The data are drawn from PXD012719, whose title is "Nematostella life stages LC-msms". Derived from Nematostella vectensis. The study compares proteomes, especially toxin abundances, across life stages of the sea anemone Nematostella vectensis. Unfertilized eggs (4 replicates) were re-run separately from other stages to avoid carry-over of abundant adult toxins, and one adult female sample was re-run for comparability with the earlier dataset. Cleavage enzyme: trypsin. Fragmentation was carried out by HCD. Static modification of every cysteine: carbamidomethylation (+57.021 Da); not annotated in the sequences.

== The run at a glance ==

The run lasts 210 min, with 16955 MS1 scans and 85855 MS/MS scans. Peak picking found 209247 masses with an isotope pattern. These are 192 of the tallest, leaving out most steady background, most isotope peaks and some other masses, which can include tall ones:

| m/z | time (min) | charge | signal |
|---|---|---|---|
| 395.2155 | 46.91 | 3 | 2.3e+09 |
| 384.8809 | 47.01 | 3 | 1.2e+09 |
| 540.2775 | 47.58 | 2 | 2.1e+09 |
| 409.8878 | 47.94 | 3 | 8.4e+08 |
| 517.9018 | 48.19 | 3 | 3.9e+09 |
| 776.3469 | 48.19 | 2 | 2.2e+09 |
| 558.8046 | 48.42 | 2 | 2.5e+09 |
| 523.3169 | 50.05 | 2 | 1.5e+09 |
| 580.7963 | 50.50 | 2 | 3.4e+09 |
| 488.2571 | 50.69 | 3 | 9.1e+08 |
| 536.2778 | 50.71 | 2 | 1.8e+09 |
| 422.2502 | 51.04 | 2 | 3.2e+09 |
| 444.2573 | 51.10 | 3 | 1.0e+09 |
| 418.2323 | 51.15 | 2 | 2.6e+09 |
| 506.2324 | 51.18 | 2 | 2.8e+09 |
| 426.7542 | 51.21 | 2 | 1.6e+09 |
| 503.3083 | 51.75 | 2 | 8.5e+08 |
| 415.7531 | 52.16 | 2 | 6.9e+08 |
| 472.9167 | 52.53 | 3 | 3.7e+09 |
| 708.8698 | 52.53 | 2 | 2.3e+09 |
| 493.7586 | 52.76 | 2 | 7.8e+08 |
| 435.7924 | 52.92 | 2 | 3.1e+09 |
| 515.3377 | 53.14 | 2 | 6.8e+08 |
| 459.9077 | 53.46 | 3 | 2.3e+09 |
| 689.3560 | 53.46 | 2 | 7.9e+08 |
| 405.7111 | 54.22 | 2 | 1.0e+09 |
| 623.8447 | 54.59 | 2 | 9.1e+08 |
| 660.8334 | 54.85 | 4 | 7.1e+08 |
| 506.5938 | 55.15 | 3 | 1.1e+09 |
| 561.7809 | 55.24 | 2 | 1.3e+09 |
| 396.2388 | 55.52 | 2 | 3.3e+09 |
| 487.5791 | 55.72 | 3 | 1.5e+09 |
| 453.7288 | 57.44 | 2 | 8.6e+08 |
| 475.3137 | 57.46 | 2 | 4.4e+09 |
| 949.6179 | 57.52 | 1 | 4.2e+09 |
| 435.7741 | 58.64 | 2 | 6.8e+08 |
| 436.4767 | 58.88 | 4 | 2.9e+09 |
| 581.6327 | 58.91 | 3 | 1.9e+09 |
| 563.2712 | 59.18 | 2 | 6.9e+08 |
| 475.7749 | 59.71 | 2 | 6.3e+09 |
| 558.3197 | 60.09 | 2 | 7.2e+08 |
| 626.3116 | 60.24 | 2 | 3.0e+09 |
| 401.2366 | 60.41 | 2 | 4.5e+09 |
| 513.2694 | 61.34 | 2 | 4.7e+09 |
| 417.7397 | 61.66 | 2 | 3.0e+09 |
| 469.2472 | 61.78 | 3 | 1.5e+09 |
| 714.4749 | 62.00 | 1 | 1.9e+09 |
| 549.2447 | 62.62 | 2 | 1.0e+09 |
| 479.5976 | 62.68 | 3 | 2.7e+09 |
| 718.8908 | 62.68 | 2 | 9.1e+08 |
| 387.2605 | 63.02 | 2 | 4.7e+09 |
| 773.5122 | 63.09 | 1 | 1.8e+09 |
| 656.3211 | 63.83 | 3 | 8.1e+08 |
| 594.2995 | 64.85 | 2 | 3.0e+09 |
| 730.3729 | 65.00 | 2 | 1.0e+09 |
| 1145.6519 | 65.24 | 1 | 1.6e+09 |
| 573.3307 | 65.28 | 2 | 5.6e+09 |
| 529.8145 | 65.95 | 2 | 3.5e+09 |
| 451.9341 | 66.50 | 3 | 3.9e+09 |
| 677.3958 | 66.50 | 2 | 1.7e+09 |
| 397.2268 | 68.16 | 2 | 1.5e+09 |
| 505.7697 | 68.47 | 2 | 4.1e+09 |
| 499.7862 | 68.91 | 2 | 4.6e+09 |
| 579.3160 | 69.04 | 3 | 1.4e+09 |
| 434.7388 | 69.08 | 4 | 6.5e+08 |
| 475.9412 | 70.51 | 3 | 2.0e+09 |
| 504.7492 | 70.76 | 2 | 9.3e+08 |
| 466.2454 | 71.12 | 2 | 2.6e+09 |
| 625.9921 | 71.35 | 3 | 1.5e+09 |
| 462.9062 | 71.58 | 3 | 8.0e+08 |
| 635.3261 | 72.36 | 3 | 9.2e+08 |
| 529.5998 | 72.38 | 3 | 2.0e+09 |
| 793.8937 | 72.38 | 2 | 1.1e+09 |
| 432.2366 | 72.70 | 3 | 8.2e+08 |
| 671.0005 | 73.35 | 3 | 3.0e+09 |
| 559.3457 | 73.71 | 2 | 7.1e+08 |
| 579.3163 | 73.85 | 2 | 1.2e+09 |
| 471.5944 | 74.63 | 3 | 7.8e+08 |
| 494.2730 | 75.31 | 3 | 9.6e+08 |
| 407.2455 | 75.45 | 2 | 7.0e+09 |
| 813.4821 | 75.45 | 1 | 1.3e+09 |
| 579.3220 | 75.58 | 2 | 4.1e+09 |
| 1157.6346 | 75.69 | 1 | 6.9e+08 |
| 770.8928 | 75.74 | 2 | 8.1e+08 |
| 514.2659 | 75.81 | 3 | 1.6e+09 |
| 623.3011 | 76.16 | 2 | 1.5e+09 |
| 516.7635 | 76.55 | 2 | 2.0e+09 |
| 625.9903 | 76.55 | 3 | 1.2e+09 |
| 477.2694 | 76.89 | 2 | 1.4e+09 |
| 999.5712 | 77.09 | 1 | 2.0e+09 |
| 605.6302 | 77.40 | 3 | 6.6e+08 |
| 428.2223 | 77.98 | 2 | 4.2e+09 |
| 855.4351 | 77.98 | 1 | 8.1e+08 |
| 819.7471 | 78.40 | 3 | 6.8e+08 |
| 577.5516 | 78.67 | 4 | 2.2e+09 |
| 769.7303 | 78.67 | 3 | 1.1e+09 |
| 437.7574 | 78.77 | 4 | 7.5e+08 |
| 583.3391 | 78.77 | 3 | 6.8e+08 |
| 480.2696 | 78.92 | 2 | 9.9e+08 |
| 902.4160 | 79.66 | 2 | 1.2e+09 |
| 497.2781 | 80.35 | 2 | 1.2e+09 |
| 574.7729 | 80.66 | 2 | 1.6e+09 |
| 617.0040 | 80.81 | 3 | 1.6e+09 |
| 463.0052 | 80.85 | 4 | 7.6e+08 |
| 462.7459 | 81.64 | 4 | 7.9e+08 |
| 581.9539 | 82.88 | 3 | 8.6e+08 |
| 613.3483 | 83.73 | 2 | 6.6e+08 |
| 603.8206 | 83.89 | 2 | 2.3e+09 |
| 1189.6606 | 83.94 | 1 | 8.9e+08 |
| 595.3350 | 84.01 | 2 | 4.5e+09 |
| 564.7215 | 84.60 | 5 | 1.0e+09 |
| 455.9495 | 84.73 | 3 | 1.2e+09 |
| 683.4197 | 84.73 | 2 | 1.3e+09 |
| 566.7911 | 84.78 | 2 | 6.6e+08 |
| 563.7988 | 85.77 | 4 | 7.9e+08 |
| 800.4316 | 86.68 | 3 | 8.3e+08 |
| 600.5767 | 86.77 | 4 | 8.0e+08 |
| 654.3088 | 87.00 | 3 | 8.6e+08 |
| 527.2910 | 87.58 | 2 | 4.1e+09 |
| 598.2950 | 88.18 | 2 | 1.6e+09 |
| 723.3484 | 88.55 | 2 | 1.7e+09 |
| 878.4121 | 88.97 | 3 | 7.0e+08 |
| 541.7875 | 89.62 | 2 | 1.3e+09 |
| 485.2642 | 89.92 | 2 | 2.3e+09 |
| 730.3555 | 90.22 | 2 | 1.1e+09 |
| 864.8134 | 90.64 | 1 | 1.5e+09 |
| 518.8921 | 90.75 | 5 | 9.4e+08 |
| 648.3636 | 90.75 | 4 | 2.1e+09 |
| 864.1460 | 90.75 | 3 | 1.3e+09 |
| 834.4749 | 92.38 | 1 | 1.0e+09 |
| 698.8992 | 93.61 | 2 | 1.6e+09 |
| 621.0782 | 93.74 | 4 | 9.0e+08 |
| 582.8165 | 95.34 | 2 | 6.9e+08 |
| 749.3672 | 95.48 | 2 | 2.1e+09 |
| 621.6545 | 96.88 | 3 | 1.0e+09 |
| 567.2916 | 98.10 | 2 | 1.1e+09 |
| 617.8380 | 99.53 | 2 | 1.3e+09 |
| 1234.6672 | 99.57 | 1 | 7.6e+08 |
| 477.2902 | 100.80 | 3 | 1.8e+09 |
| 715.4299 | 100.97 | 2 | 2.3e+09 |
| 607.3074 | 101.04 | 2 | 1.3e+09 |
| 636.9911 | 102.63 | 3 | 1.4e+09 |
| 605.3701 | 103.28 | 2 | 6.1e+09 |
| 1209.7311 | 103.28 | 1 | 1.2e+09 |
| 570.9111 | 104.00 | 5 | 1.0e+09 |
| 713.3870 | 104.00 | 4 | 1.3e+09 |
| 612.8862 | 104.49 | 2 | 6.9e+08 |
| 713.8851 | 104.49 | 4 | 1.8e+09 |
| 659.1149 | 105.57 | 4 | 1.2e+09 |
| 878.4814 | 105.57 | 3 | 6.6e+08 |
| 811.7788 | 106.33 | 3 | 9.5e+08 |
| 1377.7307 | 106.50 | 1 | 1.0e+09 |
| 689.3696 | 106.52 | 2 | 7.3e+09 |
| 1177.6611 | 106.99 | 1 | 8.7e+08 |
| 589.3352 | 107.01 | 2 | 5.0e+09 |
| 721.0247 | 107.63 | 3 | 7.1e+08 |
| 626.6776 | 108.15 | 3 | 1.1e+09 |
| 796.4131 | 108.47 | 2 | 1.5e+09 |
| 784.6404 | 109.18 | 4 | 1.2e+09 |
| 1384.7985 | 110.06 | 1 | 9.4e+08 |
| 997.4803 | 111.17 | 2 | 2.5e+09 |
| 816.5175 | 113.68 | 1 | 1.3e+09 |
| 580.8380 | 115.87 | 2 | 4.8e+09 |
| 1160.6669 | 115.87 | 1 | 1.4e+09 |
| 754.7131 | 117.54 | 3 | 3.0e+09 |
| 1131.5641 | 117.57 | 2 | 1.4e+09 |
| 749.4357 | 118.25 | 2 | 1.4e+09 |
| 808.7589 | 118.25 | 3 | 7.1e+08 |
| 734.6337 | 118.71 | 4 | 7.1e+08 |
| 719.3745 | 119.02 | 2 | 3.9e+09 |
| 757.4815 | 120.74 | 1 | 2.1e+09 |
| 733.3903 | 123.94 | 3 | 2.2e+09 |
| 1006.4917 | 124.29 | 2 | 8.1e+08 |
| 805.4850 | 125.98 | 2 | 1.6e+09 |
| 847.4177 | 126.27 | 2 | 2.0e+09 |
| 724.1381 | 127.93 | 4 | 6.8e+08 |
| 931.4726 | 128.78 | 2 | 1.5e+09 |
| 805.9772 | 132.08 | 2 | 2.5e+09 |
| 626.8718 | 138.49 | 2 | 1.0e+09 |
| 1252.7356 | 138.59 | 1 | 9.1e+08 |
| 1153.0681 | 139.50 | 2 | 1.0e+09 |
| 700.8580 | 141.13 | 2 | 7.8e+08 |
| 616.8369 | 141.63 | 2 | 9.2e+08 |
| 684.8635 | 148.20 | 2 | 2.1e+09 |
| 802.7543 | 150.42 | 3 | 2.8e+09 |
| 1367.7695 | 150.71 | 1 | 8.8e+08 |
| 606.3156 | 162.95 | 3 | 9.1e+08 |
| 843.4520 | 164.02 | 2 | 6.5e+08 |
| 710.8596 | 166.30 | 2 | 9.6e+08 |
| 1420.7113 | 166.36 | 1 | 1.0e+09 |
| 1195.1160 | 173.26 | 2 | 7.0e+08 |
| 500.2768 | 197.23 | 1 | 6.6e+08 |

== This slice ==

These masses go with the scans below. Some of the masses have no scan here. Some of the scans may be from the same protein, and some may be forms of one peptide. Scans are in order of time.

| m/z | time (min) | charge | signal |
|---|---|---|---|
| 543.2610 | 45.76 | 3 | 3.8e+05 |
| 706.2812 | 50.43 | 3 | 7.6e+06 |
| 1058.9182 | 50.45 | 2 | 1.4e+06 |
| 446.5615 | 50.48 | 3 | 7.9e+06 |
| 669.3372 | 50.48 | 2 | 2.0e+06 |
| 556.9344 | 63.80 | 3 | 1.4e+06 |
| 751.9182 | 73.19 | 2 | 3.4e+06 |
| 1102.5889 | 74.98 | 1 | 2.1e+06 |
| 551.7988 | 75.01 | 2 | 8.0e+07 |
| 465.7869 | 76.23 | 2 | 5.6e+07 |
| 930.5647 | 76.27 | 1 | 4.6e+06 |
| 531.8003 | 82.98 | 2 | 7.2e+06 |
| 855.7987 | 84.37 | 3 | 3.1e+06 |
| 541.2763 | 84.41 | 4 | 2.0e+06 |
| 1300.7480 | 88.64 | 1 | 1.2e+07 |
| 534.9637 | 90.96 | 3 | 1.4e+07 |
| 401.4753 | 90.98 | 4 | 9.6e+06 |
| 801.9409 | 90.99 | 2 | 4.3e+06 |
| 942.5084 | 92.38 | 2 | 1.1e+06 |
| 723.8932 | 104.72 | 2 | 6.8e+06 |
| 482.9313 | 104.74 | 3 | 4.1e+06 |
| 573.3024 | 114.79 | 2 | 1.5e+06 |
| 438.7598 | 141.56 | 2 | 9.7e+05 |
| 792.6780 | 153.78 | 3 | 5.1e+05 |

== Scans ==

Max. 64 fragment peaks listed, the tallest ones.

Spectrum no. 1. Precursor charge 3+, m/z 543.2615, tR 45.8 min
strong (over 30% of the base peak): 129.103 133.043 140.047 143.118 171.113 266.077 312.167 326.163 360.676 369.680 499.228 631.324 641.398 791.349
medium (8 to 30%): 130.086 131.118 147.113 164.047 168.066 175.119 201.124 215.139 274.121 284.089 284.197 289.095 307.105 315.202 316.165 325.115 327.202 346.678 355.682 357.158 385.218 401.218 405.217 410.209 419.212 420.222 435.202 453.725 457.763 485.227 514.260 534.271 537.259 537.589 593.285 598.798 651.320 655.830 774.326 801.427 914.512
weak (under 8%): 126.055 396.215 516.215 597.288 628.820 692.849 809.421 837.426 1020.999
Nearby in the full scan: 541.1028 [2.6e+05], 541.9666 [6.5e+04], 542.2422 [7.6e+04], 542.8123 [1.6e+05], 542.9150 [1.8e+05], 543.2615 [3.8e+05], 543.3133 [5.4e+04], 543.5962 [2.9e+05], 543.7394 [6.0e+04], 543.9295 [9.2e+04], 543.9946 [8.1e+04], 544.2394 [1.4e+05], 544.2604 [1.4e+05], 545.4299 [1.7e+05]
Best hit: IRDEHSVCPVCQK
ID confidence: 0.99
Runners-up: none in contention
Source protein: RING-type domain-containing protein (NEMVEDRAFT_v1g133645, A7SV59)
Labelled peaks:
- 147.113: y1
- 435.202: y3
- 534.271: y4
- 631.324: y5
- 316.165: y5^2
- 791.349: y6
- 385.218: b3
- 514.260: b4
- 651.320: b5
- 326.163: b5^2
- 369.680: b6^2
- 837.426: b7
- 419.212: b7^2
- 499.228: b8^2
- 597.288: b10^2
- 129.103: y1-H2O
- 130.086: y1-NH3
- 774.326: y6-NH3
- 360.676: b6-H2O^2
- 410.209: b7-H2O^2
- 809.421: a7
- 537.259: p-H2O^3
- 537.589: p-NH3^3
- 357.158: VCP internal
- 133.043: Imm-C(cam)

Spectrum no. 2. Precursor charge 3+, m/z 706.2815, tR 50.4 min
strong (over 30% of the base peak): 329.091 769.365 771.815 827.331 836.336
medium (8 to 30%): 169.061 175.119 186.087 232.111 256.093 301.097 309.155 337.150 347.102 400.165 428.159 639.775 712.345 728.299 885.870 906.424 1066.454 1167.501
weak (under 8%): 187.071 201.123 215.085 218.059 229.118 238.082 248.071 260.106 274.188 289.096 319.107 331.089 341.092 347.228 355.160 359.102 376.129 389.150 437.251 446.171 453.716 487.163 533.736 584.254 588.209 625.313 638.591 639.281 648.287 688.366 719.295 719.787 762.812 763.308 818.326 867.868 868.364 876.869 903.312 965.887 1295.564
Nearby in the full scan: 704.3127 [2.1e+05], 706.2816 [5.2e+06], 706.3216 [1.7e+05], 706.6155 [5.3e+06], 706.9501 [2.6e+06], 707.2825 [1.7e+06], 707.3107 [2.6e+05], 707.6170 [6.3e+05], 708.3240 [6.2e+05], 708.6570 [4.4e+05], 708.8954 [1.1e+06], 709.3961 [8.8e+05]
Best hit: EGCVESCQTCHGSGMYVR
ID confidence: 0.99
Runners-up: none in contention
Source protein: DnaJ homolog subfamily A member 1 (NEMVEDRAFT_v1g241689, A7RZ26)
Labelled peaks:
- 175.119: y1
- 274.188: y2
- 437.251: y3
- 625.313: y5
- 712.345: y6
- 769.365: y7
- 906.424: y8
- 453.716: y8^2
- 1066.454: y9
- 533.736: y9^2
- 1167.501: y10
- 584.254: y10^2
- 1295.564: y11
- 648.287: y11^2
- 728.299: y12^2
- 771.815: y13^2
- 836.336: y14^2
- 885.870: y15^2
- 965.887: y16^2
- 187.071: b2
- 347.102: b3
- 446.171: b4
- 639.281: y11-H2O^2
- 639.775: y11-NH3^2
- 719.295: y12-H2O^2
- 719.787: y12-NH3^2
- 762.812: y13-H2O^2
- 763.308: y13-NH3^2
- 827.331: y14-H2O^2
- 876.869: y15-H2O^2
- 169.061: b2-H2O
- 329.091: b3-H2O
- 428.159: b4-H2O
- 319.107: a3
- 201.123: VE-CO internal
- 218.059: GC internal
- 229.118: VE internal
- 232.111: CV-CO internal
- 248.071: SC internal
- 260.106: CV internal
- 289.096: CQ internal
- 376.129: SCQ internal
- 389.150: CVE internal

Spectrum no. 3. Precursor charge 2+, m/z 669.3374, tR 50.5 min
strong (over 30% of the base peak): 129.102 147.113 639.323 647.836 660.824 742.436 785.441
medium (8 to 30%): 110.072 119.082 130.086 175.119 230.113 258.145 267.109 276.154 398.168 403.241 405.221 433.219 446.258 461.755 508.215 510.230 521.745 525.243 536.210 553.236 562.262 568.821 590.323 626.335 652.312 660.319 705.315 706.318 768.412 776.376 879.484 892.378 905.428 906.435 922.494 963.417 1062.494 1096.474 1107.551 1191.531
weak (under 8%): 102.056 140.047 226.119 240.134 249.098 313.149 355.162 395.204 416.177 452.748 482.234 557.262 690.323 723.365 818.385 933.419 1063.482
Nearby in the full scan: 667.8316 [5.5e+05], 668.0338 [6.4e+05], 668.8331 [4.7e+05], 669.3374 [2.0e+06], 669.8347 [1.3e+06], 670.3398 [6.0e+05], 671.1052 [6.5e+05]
Best hit: KIYDEGGEDAIK
ID confidence: 0.90
Runners-up: none in contention
Source protein: DnaJ homolog subfamily A member 1 (NEMVEDRAFT_v1g241689, A7RZ26)
Labelled peaks:
- 147.113: y1
- 446.258: y4
- 818.385: y8
- 933.419: y9
- 1096.474: y10
- 1191.531: b11
- 129.102: y1-H2O
- 130.086: y1-NH3
- 660.319: p-H2O^2
- 660.824: p-NH3^2
- 102.056: Imm-E

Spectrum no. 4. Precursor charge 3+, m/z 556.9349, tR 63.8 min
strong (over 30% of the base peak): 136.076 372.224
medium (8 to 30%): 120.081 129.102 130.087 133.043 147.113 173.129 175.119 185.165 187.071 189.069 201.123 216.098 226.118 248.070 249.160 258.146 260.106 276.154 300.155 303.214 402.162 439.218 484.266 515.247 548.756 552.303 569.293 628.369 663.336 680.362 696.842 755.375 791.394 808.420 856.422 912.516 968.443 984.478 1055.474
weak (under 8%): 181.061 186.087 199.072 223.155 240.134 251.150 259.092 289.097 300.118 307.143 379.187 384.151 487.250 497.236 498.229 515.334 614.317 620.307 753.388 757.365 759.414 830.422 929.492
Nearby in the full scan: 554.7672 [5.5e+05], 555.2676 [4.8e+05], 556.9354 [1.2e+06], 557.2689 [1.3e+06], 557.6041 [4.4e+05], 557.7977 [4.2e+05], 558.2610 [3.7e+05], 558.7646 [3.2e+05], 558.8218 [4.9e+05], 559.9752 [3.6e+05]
Best hit: SQGEIVSCQQIYEK
ID confidence: 0.99
Runners-up: none in contention
Source protein: 60S ribosomal protein L18a (NEMVEDRAFT_v1g163400, A7RW50)
Labelled peaks:
- 147.113: y1
- 276.154: y2
- 439.218: y3
- 552.303: y4
- 680.362: y5
- 808.420: y6
- 968.443: y7
- 1055.474: y8
- 216.098: b2
- 402.162: b4
- 515.247: b5
- 614.317: b6
- 129.102: y1-H2O
- 130.087: y1-NH3
- 258.146: y2-H2O
- 663.336: y5-NH3
- 199.072: b2-NH3
- 384.151: b4-H2O
- 497.236: b5-H2O
- 487.250: a5
- 300.155: GEI internal
- 133.043: Imm-C(cam)
- 136.076: Imm-Y

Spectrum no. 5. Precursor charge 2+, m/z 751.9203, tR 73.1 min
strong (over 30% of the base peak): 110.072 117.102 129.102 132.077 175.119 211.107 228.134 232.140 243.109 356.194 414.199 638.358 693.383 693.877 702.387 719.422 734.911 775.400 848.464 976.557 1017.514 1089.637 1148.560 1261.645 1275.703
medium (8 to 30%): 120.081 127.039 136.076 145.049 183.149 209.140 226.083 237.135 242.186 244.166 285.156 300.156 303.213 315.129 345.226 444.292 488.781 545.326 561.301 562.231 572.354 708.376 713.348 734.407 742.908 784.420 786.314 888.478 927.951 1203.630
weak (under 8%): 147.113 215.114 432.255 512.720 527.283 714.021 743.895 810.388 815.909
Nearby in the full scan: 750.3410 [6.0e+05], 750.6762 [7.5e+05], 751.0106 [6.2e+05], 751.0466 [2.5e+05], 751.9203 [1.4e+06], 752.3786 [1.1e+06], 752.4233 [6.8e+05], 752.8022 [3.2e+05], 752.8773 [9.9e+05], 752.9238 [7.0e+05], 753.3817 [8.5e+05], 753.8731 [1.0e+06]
Best hit: VQGELKEFQVIGR
ID confidence: 0.99
Runners-up: none in contention
Source protein: 60S ribosomal protein L18a (NEMVEDRAFT_v1g163400, A7RW50)
Labelled peaks:
- 175.119: y1
- 232.140: y2
- 345.226: y3
- 444.292: y4
- 572.354: y5
- 719.422: y6
- 848.464: y7
- 976.557: y8
- 488.781: y8^2
- 1089.637: y9
- 545.326: y9^2
- 1275.703: y11
- 638.358: y11^2
- 702.387: y12^2
- 228.134: b2
- 285.156: b3
- 414.199: b4
- 527.283: b5
- 784.420: b7
- 215.114: y2-NH3
- 693.383: y12-H2O^2
- 693.877: y12-NH3^2
- 211.107: b2-NH3
- 742.908: p-H2O^2
- 242.186: LK internal
- 300.156: GEL internal
- 315.129: QGE internal
- 120.081: Imm-F
Looks chimeric with: NQIMEIVDEEKR, charge 2, m/z 752.38; its peaks: b2 243.109, y2 303.213, b3 356.194, y3 432.255, y4 561.301, y6 775.400, y7 888.478, y9 1148.560, y10 1261.645

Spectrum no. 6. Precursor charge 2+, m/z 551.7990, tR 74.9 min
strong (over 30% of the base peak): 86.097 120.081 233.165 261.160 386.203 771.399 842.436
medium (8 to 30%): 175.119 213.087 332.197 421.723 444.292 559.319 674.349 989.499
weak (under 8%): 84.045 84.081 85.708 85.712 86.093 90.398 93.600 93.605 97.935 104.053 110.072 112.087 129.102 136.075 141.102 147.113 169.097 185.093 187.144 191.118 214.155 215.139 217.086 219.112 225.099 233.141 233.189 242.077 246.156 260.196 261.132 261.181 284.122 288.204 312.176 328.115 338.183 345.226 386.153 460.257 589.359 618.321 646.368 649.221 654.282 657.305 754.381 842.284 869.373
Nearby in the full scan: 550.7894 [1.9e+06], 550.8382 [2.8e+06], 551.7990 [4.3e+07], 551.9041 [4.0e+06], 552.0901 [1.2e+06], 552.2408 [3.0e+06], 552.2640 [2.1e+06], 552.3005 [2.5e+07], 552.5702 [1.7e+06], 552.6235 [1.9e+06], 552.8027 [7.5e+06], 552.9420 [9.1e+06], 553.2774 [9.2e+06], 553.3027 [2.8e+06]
Best hit: IFAPDDVVAR
ID confidence: 0.99
Runners-up: none in contention
Source protein: 60S ribosomal protein L18a (NEMVEDRAFT_v1g163400, A7RW50)
Labelled peaks:
- 175.119: y1
- 246.156: y2
- 345.226: y3
- 444.292: y4
- 559.319: y5
- 674.349: y6
- 771.399: y7
- 386.203: y7^2
- 842.436: y8
- 421.723: y8^2
- 989.499: y9
- 261.160: b2
- 332.197: b3
- 233.165: a2
- 141.102: AP-CO internal
- 169.097: AP internal
- 185.093: PD-CO internal
- 191.118: FA-CO internal
- 213.087: PD internal
- 219.112: FA internal
- 284.122: APD internal
- 328.115: PDD internal
- 86.097: Imm-L/I
- 112.087: Imm-R-NH3
- 120.081: Imm-F

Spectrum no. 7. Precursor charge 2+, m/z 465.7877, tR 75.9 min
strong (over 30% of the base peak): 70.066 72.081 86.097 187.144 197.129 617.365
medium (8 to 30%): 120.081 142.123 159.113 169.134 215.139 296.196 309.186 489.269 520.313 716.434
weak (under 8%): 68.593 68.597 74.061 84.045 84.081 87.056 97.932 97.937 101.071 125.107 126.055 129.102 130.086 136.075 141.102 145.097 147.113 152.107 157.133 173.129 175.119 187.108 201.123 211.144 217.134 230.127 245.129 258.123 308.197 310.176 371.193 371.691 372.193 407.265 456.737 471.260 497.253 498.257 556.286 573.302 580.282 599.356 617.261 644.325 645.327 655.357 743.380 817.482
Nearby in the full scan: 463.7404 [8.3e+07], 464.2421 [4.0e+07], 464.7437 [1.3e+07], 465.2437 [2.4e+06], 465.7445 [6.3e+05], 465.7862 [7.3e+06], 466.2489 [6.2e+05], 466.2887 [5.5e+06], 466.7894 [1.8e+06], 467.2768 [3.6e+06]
Best hit: LTVPPLYK
ID confidence: 0.99
Runners-up: none in contention
Source protein: 60S ribosomal protein L18a (NEMVEDRAFT_v1g163400, A7RW50)
Labelled peaks:
- 147.113: y1
- 310.176: y2
- 520.313: y4
- 617.365: y5
- 309.186: y5^2
- 716.434: y6
- 817.482: y7
- 215.139: b2
- 129.102: y1-H2O
- 130.086: y1-NH3
- 197.129: b2-H2O
- 296.196: b3-H2O
- 187.144: a2
- 173.129: TV-CO internal
- 201.123: TV internal
- 211.144: PL internal
- 308.197: PPL internal
- 407.265: VPPL internal
- 471.260: PPLY internal
- 70.066: Imm-P
- 72.081: Imm-V
- 74.061: Imm-T
- 84.081: Imm-K-NH3
- 86.097: Imm-L/I
- 136.075: Imm-Y

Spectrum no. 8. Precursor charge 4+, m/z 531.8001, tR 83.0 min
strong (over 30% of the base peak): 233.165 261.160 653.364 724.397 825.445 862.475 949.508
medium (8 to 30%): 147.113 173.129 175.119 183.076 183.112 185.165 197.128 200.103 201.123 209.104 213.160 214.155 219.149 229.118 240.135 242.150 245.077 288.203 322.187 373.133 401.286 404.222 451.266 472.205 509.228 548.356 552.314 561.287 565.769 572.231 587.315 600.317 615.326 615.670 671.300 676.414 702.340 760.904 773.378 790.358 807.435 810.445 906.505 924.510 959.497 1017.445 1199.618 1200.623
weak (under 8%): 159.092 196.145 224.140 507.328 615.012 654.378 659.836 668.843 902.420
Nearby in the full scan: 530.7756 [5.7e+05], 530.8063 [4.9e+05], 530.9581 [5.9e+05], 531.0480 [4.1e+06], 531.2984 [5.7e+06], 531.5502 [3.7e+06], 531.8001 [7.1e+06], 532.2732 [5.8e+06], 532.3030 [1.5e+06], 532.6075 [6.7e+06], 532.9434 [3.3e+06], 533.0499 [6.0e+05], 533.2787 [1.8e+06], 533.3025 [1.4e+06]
Best hit: FIQLVLAHPALKNDGDLEK picked at isotope +3
ID confidence: 0.90
Runners-up: none in contention
Source protein: PX domain-containing protein (NEMVEDRAFT_v1g247042, A7SS20)
Labelled peaks:
- 147.113: y1
- 561.287: y5
- 790.358: y7
- 1199.618: y11
- 600.317: y11^2
- 668.843: y12^2
- 760.904: y14^2
- 810.445: y15^2
- 261.160: b2
- 659.836: y12-H2O^2
- 233.165: a2
- 322.187: LAH internal
- 1200.623: y11 M+1

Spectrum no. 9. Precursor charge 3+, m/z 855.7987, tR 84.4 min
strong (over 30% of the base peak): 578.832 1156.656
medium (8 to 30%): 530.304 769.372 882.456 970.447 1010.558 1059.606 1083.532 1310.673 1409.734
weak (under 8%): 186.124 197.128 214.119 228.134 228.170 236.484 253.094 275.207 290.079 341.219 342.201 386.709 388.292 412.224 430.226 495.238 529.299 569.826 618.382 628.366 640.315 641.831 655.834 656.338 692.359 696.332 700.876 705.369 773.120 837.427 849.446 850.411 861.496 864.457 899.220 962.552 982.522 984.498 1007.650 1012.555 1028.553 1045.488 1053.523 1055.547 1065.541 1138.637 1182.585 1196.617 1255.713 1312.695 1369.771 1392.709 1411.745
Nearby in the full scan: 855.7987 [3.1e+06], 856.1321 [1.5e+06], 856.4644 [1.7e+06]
Best hit: VKETAYYDILNVPPTATATEIKK
ID confidence: 0.99
Runners-up: none in contention
Source protein: DnaJ homolog subfamily A member 1 (NEMVEDRAFT_v1g241689, A7RZ26)
Labelled peaks:
- 275.207: y2
- 388.292: y3
- 618.382: y5
- 861.496: y8
- 962.552: y9
- 1059.606: y10
- 530.304: y10^2
- 1156.656: y11
- 578.832: y11^2
- 1255.713: y12
- 628.366: y12^2
- 1369.771: y13
- 228.170: b2
- 529.299: b5
- 692.359: b6
- 970.447: b8
- 1083.532: b9
- 1196.617: b10
- 1310.673: b11
- 655.834: b11^2
- 1409.734: b12
- 705.369: b12^2
- 1138.637: y11-H2O
- 569.826: y11-H2O^2
- 1392.709: b12-NH3
- 1055.547: a9
- 186.124: NV-CO internal
- 197.128: VP internal
- 214.119: NV internal
- 228.134: LN internal
- 341.219: ILN internal
- 342.201: DIL internal
- 656.338: b11^2 M+1

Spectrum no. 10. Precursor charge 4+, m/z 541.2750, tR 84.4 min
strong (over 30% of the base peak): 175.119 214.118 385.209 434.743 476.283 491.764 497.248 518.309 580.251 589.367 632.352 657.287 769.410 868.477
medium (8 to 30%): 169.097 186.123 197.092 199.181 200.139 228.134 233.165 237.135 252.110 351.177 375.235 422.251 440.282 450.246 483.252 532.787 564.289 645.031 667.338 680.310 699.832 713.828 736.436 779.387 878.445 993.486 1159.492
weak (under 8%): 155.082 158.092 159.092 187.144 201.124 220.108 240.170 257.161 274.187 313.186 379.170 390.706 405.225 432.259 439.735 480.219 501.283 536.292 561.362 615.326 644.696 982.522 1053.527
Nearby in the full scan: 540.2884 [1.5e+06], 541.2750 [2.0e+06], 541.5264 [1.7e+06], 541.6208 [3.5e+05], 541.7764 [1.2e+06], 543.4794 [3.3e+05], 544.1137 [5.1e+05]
Best hit: GGIDHPHIGCDPGIFITTVR
ID confidence: 0.99
Runners-up: none in contention
Source protein: PDZ domain-containing protein (NEMVEDRAFT_v1g239679, A7RNZ6)
Labelled peaks:
- 175.119: y1
- 274.187: y2
- 375.235: y3
- 476.283: y4
- 589.367: y5
- 736.436: y6
- 228.134: b3
- 480.219: b5
- 1159.492: b11
- 580.251: b11^2
- 657.287: b13^2
- 713.828: b14^2
- 158.092: y1-NH3
- 257.161: y2-NH3
- 200.139: a3
- 405.225: PHIG internal

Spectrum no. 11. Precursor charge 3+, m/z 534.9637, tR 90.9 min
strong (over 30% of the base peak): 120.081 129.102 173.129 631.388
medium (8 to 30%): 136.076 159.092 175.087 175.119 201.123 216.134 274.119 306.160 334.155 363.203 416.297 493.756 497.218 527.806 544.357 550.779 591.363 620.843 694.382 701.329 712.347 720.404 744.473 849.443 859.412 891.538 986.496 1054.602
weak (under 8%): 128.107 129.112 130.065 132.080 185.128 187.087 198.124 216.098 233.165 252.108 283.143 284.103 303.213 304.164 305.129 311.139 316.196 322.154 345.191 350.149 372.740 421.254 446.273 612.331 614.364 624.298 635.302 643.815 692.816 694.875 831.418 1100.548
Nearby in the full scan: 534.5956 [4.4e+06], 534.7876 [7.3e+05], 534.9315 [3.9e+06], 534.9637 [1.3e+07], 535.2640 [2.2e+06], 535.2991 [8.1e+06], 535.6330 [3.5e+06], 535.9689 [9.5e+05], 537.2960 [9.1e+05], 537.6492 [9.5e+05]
Best hit: SKFWYFISQLKR
ID confidence: 0.99
Runners-up: none in contention
Source protein: 60S ribosomal protein L18a (NEMVEDRAFT_v1g163400, A7RW50)
Labelled peaks:
- 175.119: y1
- 303.213: y2
- 416.297: y3
- 544.357: y4
- 631.388: y5
- 316.196: y5^2
- 744.473: y6
- 372.740: y6^2
- 891.538: y7
- 446.273: y7^2
- 1054.602: y8
- 527.806: y8^2
- 620.843: y9^2
- 694.382: y10^2
- 216.134: b2
- 363.203: b3
- 712.347: b5
- 859.412: b6
- 614.364: y5-NH3
- 612.331: y9-NH3^2
- 198.124: b2-H2O
- 345.191: b3-H2O
- 831.418: a6
- 173.129: IS-CO internal
- 201.123: IS internal
- 216.098: SQ internal
- 283.143: YF-CO internal
- 306.160: FW-CO internal
- 311.139: YF internal
- 322.154: WY-CO internal
- 334.155: FW internal
- 350.149: WY internal
- 497.218: FWY internal
- 120.081: Imm-F
- 129.112: Imm-R
- 136.076: Imm-Y
- 159.092: Imm-W

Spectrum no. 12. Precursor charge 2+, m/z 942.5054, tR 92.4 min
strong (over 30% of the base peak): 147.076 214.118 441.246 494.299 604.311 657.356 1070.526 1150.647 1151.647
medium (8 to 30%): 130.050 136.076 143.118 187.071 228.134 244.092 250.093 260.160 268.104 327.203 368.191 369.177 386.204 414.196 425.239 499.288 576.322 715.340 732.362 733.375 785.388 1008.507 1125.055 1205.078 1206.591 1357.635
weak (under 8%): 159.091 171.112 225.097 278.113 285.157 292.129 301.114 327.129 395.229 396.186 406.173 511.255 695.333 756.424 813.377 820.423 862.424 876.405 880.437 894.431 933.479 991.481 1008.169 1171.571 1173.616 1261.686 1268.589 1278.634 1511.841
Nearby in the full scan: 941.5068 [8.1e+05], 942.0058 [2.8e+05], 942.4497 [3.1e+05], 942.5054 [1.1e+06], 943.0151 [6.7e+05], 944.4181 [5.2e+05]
Best hit: no confident match

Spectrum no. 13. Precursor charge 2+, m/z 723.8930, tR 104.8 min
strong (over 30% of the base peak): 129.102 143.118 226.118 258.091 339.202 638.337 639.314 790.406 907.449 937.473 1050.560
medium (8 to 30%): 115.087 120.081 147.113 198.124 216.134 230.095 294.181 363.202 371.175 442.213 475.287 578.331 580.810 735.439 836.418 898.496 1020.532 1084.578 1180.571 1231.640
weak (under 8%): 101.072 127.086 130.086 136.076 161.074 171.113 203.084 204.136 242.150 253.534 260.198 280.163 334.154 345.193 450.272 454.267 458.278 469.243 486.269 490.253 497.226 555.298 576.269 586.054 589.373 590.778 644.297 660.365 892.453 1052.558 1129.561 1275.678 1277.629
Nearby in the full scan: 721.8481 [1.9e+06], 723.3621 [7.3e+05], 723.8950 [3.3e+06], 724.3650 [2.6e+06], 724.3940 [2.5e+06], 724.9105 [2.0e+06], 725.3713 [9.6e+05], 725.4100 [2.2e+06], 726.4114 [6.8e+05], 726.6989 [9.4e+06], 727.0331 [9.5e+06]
Against scan 11, this peptide measures about 156.10 Da lighter. The peaks in common include that scan's b2 and b3. Moved by the same mass: that scan's y2 to 147.113 (y1 here), y3 to 260.198 (y2 here), y5 to 475.287 (y4 here), y7 to 735.439 (y6 here), y8 to 898.496 (y7 here).
Best hit: SKFWYFISQLK
ID confidence: 0.99
Runners-up: none in contention
Source protein: 60S ribosomal protein L18a (NEMVEDRAFT_v1g163400, A7RW50)
Labelled peaks:
- 147.113: y1
- 260.198: y2
- 475.287: y4
- 735.439: y6
- 898.496: y7
- 1084.578: y8
- 1231.640: y9
- 216.134: b2
- 363.202: b3
- 129.102: y1-H2O
- 130.086: y1-NH3
- 198.124: b2-H2O
- 345.193: b3-H2O
- 101.072: Imm-Q
- 120.081: Imm-F
- 136.076: Imm-Y

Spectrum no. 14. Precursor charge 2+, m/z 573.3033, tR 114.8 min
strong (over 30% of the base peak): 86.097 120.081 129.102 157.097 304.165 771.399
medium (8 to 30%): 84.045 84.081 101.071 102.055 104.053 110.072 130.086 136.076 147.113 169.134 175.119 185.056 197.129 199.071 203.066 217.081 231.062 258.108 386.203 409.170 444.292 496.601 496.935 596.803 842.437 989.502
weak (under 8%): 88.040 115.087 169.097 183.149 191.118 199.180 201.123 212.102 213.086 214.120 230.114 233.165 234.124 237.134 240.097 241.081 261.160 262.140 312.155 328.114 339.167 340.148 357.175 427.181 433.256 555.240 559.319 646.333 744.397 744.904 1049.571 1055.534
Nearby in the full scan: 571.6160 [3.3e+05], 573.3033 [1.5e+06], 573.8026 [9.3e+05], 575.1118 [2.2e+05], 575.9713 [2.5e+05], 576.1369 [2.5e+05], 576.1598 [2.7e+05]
Relative to scan 6, the neutral mass is about 43.01 Da heavier. The peaks in common include that scan's y1, y4, y5, y7, y7^2, y8 and y9. Moved by the same mass: that scan's b2 to 304.165.
Best hit: (+43.01)-IFAPDDVVAR
ID confidence: 0.85
Runners-up: none in contention
Source protein: 60S ribosomal protein L18a (NEMVEDRAFT_v1g163400, A7RW50)
Labelled peaks:
- 175.119: y1
- 444.292: y4
- 559.319: y5
- 771.399: y7
- 386.203: y7^2
- 842.437: y8
- 989.502: y9
- 157.097: b1
- 304.165: b2
- 129.102: a1
- 169.097: AP internal
- 203.066: DD-CO internal
- 213.086: PD internal
- 231.062: DD internal
- 328.114: PDD internal
- 427.181: PDDV internal
- 86.097: Imm-L/I
- 88.040: Imm-D
- 120.081: Imm-F

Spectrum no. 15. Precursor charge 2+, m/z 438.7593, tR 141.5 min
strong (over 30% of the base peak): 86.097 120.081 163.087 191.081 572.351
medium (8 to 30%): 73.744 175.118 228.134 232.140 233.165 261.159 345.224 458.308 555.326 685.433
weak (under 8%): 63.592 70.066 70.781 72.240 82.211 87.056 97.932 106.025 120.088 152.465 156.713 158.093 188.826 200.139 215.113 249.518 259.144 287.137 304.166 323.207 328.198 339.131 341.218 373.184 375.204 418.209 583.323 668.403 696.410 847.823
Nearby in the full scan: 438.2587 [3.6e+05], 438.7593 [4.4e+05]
Best hit: no confident match

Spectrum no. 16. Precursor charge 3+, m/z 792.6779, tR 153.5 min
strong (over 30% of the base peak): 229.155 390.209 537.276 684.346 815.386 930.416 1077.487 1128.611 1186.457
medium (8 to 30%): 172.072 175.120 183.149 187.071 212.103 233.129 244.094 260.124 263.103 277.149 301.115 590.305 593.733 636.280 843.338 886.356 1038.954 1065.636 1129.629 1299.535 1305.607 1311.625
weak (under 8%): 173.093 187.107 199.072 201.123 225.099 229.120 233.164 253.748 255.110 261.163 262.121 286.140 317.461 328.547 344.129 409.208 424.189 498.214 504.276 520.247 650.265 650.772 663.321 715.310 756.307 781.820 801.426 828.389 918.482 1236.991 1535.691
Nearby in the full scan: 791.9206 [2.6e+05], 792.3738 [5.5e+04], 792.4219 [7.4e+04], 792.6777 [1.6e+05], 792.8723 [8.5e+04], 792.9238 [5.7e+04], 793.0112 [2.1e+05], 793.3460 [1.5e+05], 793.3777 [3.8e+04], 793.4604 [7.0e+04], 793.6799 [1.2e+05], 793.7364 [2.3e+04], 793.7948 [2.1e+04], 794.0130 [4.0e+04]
Best hit: GGGEGGGFHSPMDIFDMFFGTGR
ID confidence: 0.99
Runners-up: none in contention
Source protein: DnaJ homolog subfamily A member 1 (NEMVEDRAFT_v1g241689, A7RZ26)
Labelled peaks:
- 175.120: y1
- 390.209: y4
- 537.276: y5
- 684.346: y6
- 815.386: y7
- 930.416: y8
- 1077.487: y9
- 1305.607: y11
- 172.072: b3
- 301.115: b4
- 756.307: b9
- 843.338: b10
- 1186.457: b13
- 593.733: b13^2
- 1299.535: b14
- 650.265: b14^2
- 520.247: y5-NH3
- 187.071: GE internal
- 201.123: DI-CO internal
- 225.099: HS internal
- 229.120: DI internal
- 244.094: GGE internal
- 262.121: GGF internal
- 263.103: FD internal
- 344.129: PMD internal
- 650.772: b14^2 M+1

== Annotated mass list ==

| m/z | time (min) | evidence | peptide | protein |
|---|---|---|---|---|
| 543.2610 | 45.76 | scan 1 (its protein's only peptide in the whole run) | IRDEHSVCPVCQK | RING-type domain-containing protein (A7SV59) (rests on one peptide) |
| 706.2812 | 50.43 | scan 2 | EGCVESCQTCHGSGMYVR | DnaJ homolog subfamily A member 1 (A7RZ26) |
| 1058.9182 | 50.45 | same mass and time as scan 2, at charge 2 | EGCVESCQTCHGSGMYVR | DnaJ homolog subfamily A member 1 (A7RZ26) |
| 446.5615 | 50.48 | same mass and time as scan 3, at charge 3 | KIYDEGGEDAIK | DnaJ homolog subfamily A member 1 (A7RZ26) |
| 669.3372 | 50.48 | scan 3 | KIYDEGGEDAIK | DnaJ homolog subfamily A member 1 (A7RZ26) |
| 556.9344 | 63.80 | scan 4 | SQGEIVSCQQIYEK | 60S ribosomal protein L18a (A7RW50) |
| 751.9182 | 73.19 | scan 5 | VQGELKEFQVIGR | 60S ribosomal protein L18a (A7RW50) |
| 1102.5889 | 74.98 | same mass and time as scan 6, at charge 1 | IFAPDDVVAR | 60S ribosomal protein L18a (A7RW50) |
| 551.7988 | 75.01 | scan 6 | IFAPDDVVAR | 60S ribosomal protein L18a (A7RW50) |
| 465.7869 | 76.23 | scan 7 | LTVPPLYK | 60S ribosomal protein L18a (A7RW50) |
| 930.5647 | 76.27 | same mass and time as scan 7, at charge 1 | LTVPPLYK | 60S ribosomal protein L18a (A7RW50) |
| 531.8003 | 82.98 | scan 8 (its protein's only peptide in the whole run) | FIQLVLAHPALKNDGDLEK picked at isotope +3 | PX domain-containing protein (A7SS20) (rests on one peptide) |
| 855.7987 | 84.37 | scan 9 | VKETAYYDILNVPPTATATEIKK | DnaJ homolog subfamily A member 1 (A7RZ26) |
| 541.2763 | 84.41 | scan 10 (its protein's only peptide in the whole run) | GGIDHPHIGCDPGIFITTVR | PDZ domain-containing protein (A7RNZ6) (rests on one peptide) |
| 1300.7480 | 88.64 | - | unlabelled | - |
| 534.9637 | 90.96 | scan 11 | SKFWYFISQLKR | 60S ribosomal protein L18a (A7RW50) |
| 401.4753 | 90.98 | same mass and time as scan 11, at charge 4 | SKFWYFISQLKR | 60S ribosomal protein L18a (A7RW50) |
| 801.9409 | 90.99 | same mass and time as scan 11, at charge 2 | SKFWYFISQLKR | 60S ribosomal protein L18a (A7RW50) |
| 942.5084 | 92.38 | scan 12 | unlabelled | - |
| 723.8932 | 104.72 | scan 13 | SKFWYFISQLK | 60S ribosomal protein L18a (A7RW50) |
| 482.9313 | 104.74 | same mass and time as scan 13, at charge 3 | SKFWYFISQLK | 60S ribosomal protein L18a (A7RW50) |
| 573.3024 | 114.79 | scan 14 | (+43.01)-IFAPDDVVAR | 60S ribosomal protein L18a (A7RW50) |
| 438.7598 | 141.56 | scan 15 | unlabelled | - |
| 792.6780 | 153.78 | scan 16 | GGGEGGGFHSPMDIFDMFFGTGR | DnaJ homolog subfamily A member 1 (A7RZ26) |

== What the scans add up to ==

- Scans 2, 3, 9 and 16: 4 peptides of DnaJ homolog subfamily A member 1 (NEMVEDRAFT_v1g241689, A7RZ26). These scans cover residues 2-24, 62-96 and 145-162 of its 403 residues.
- Scans 4, 5, 6, 7, 11, 13 and 14: 6 peptides of 60S ribosomal protein L18a (NEMVEDRAFT_v1g163400, A7RW50). These scans cover residues 3-15, 22-29, 32-53 and 57-70 of its 176 residues.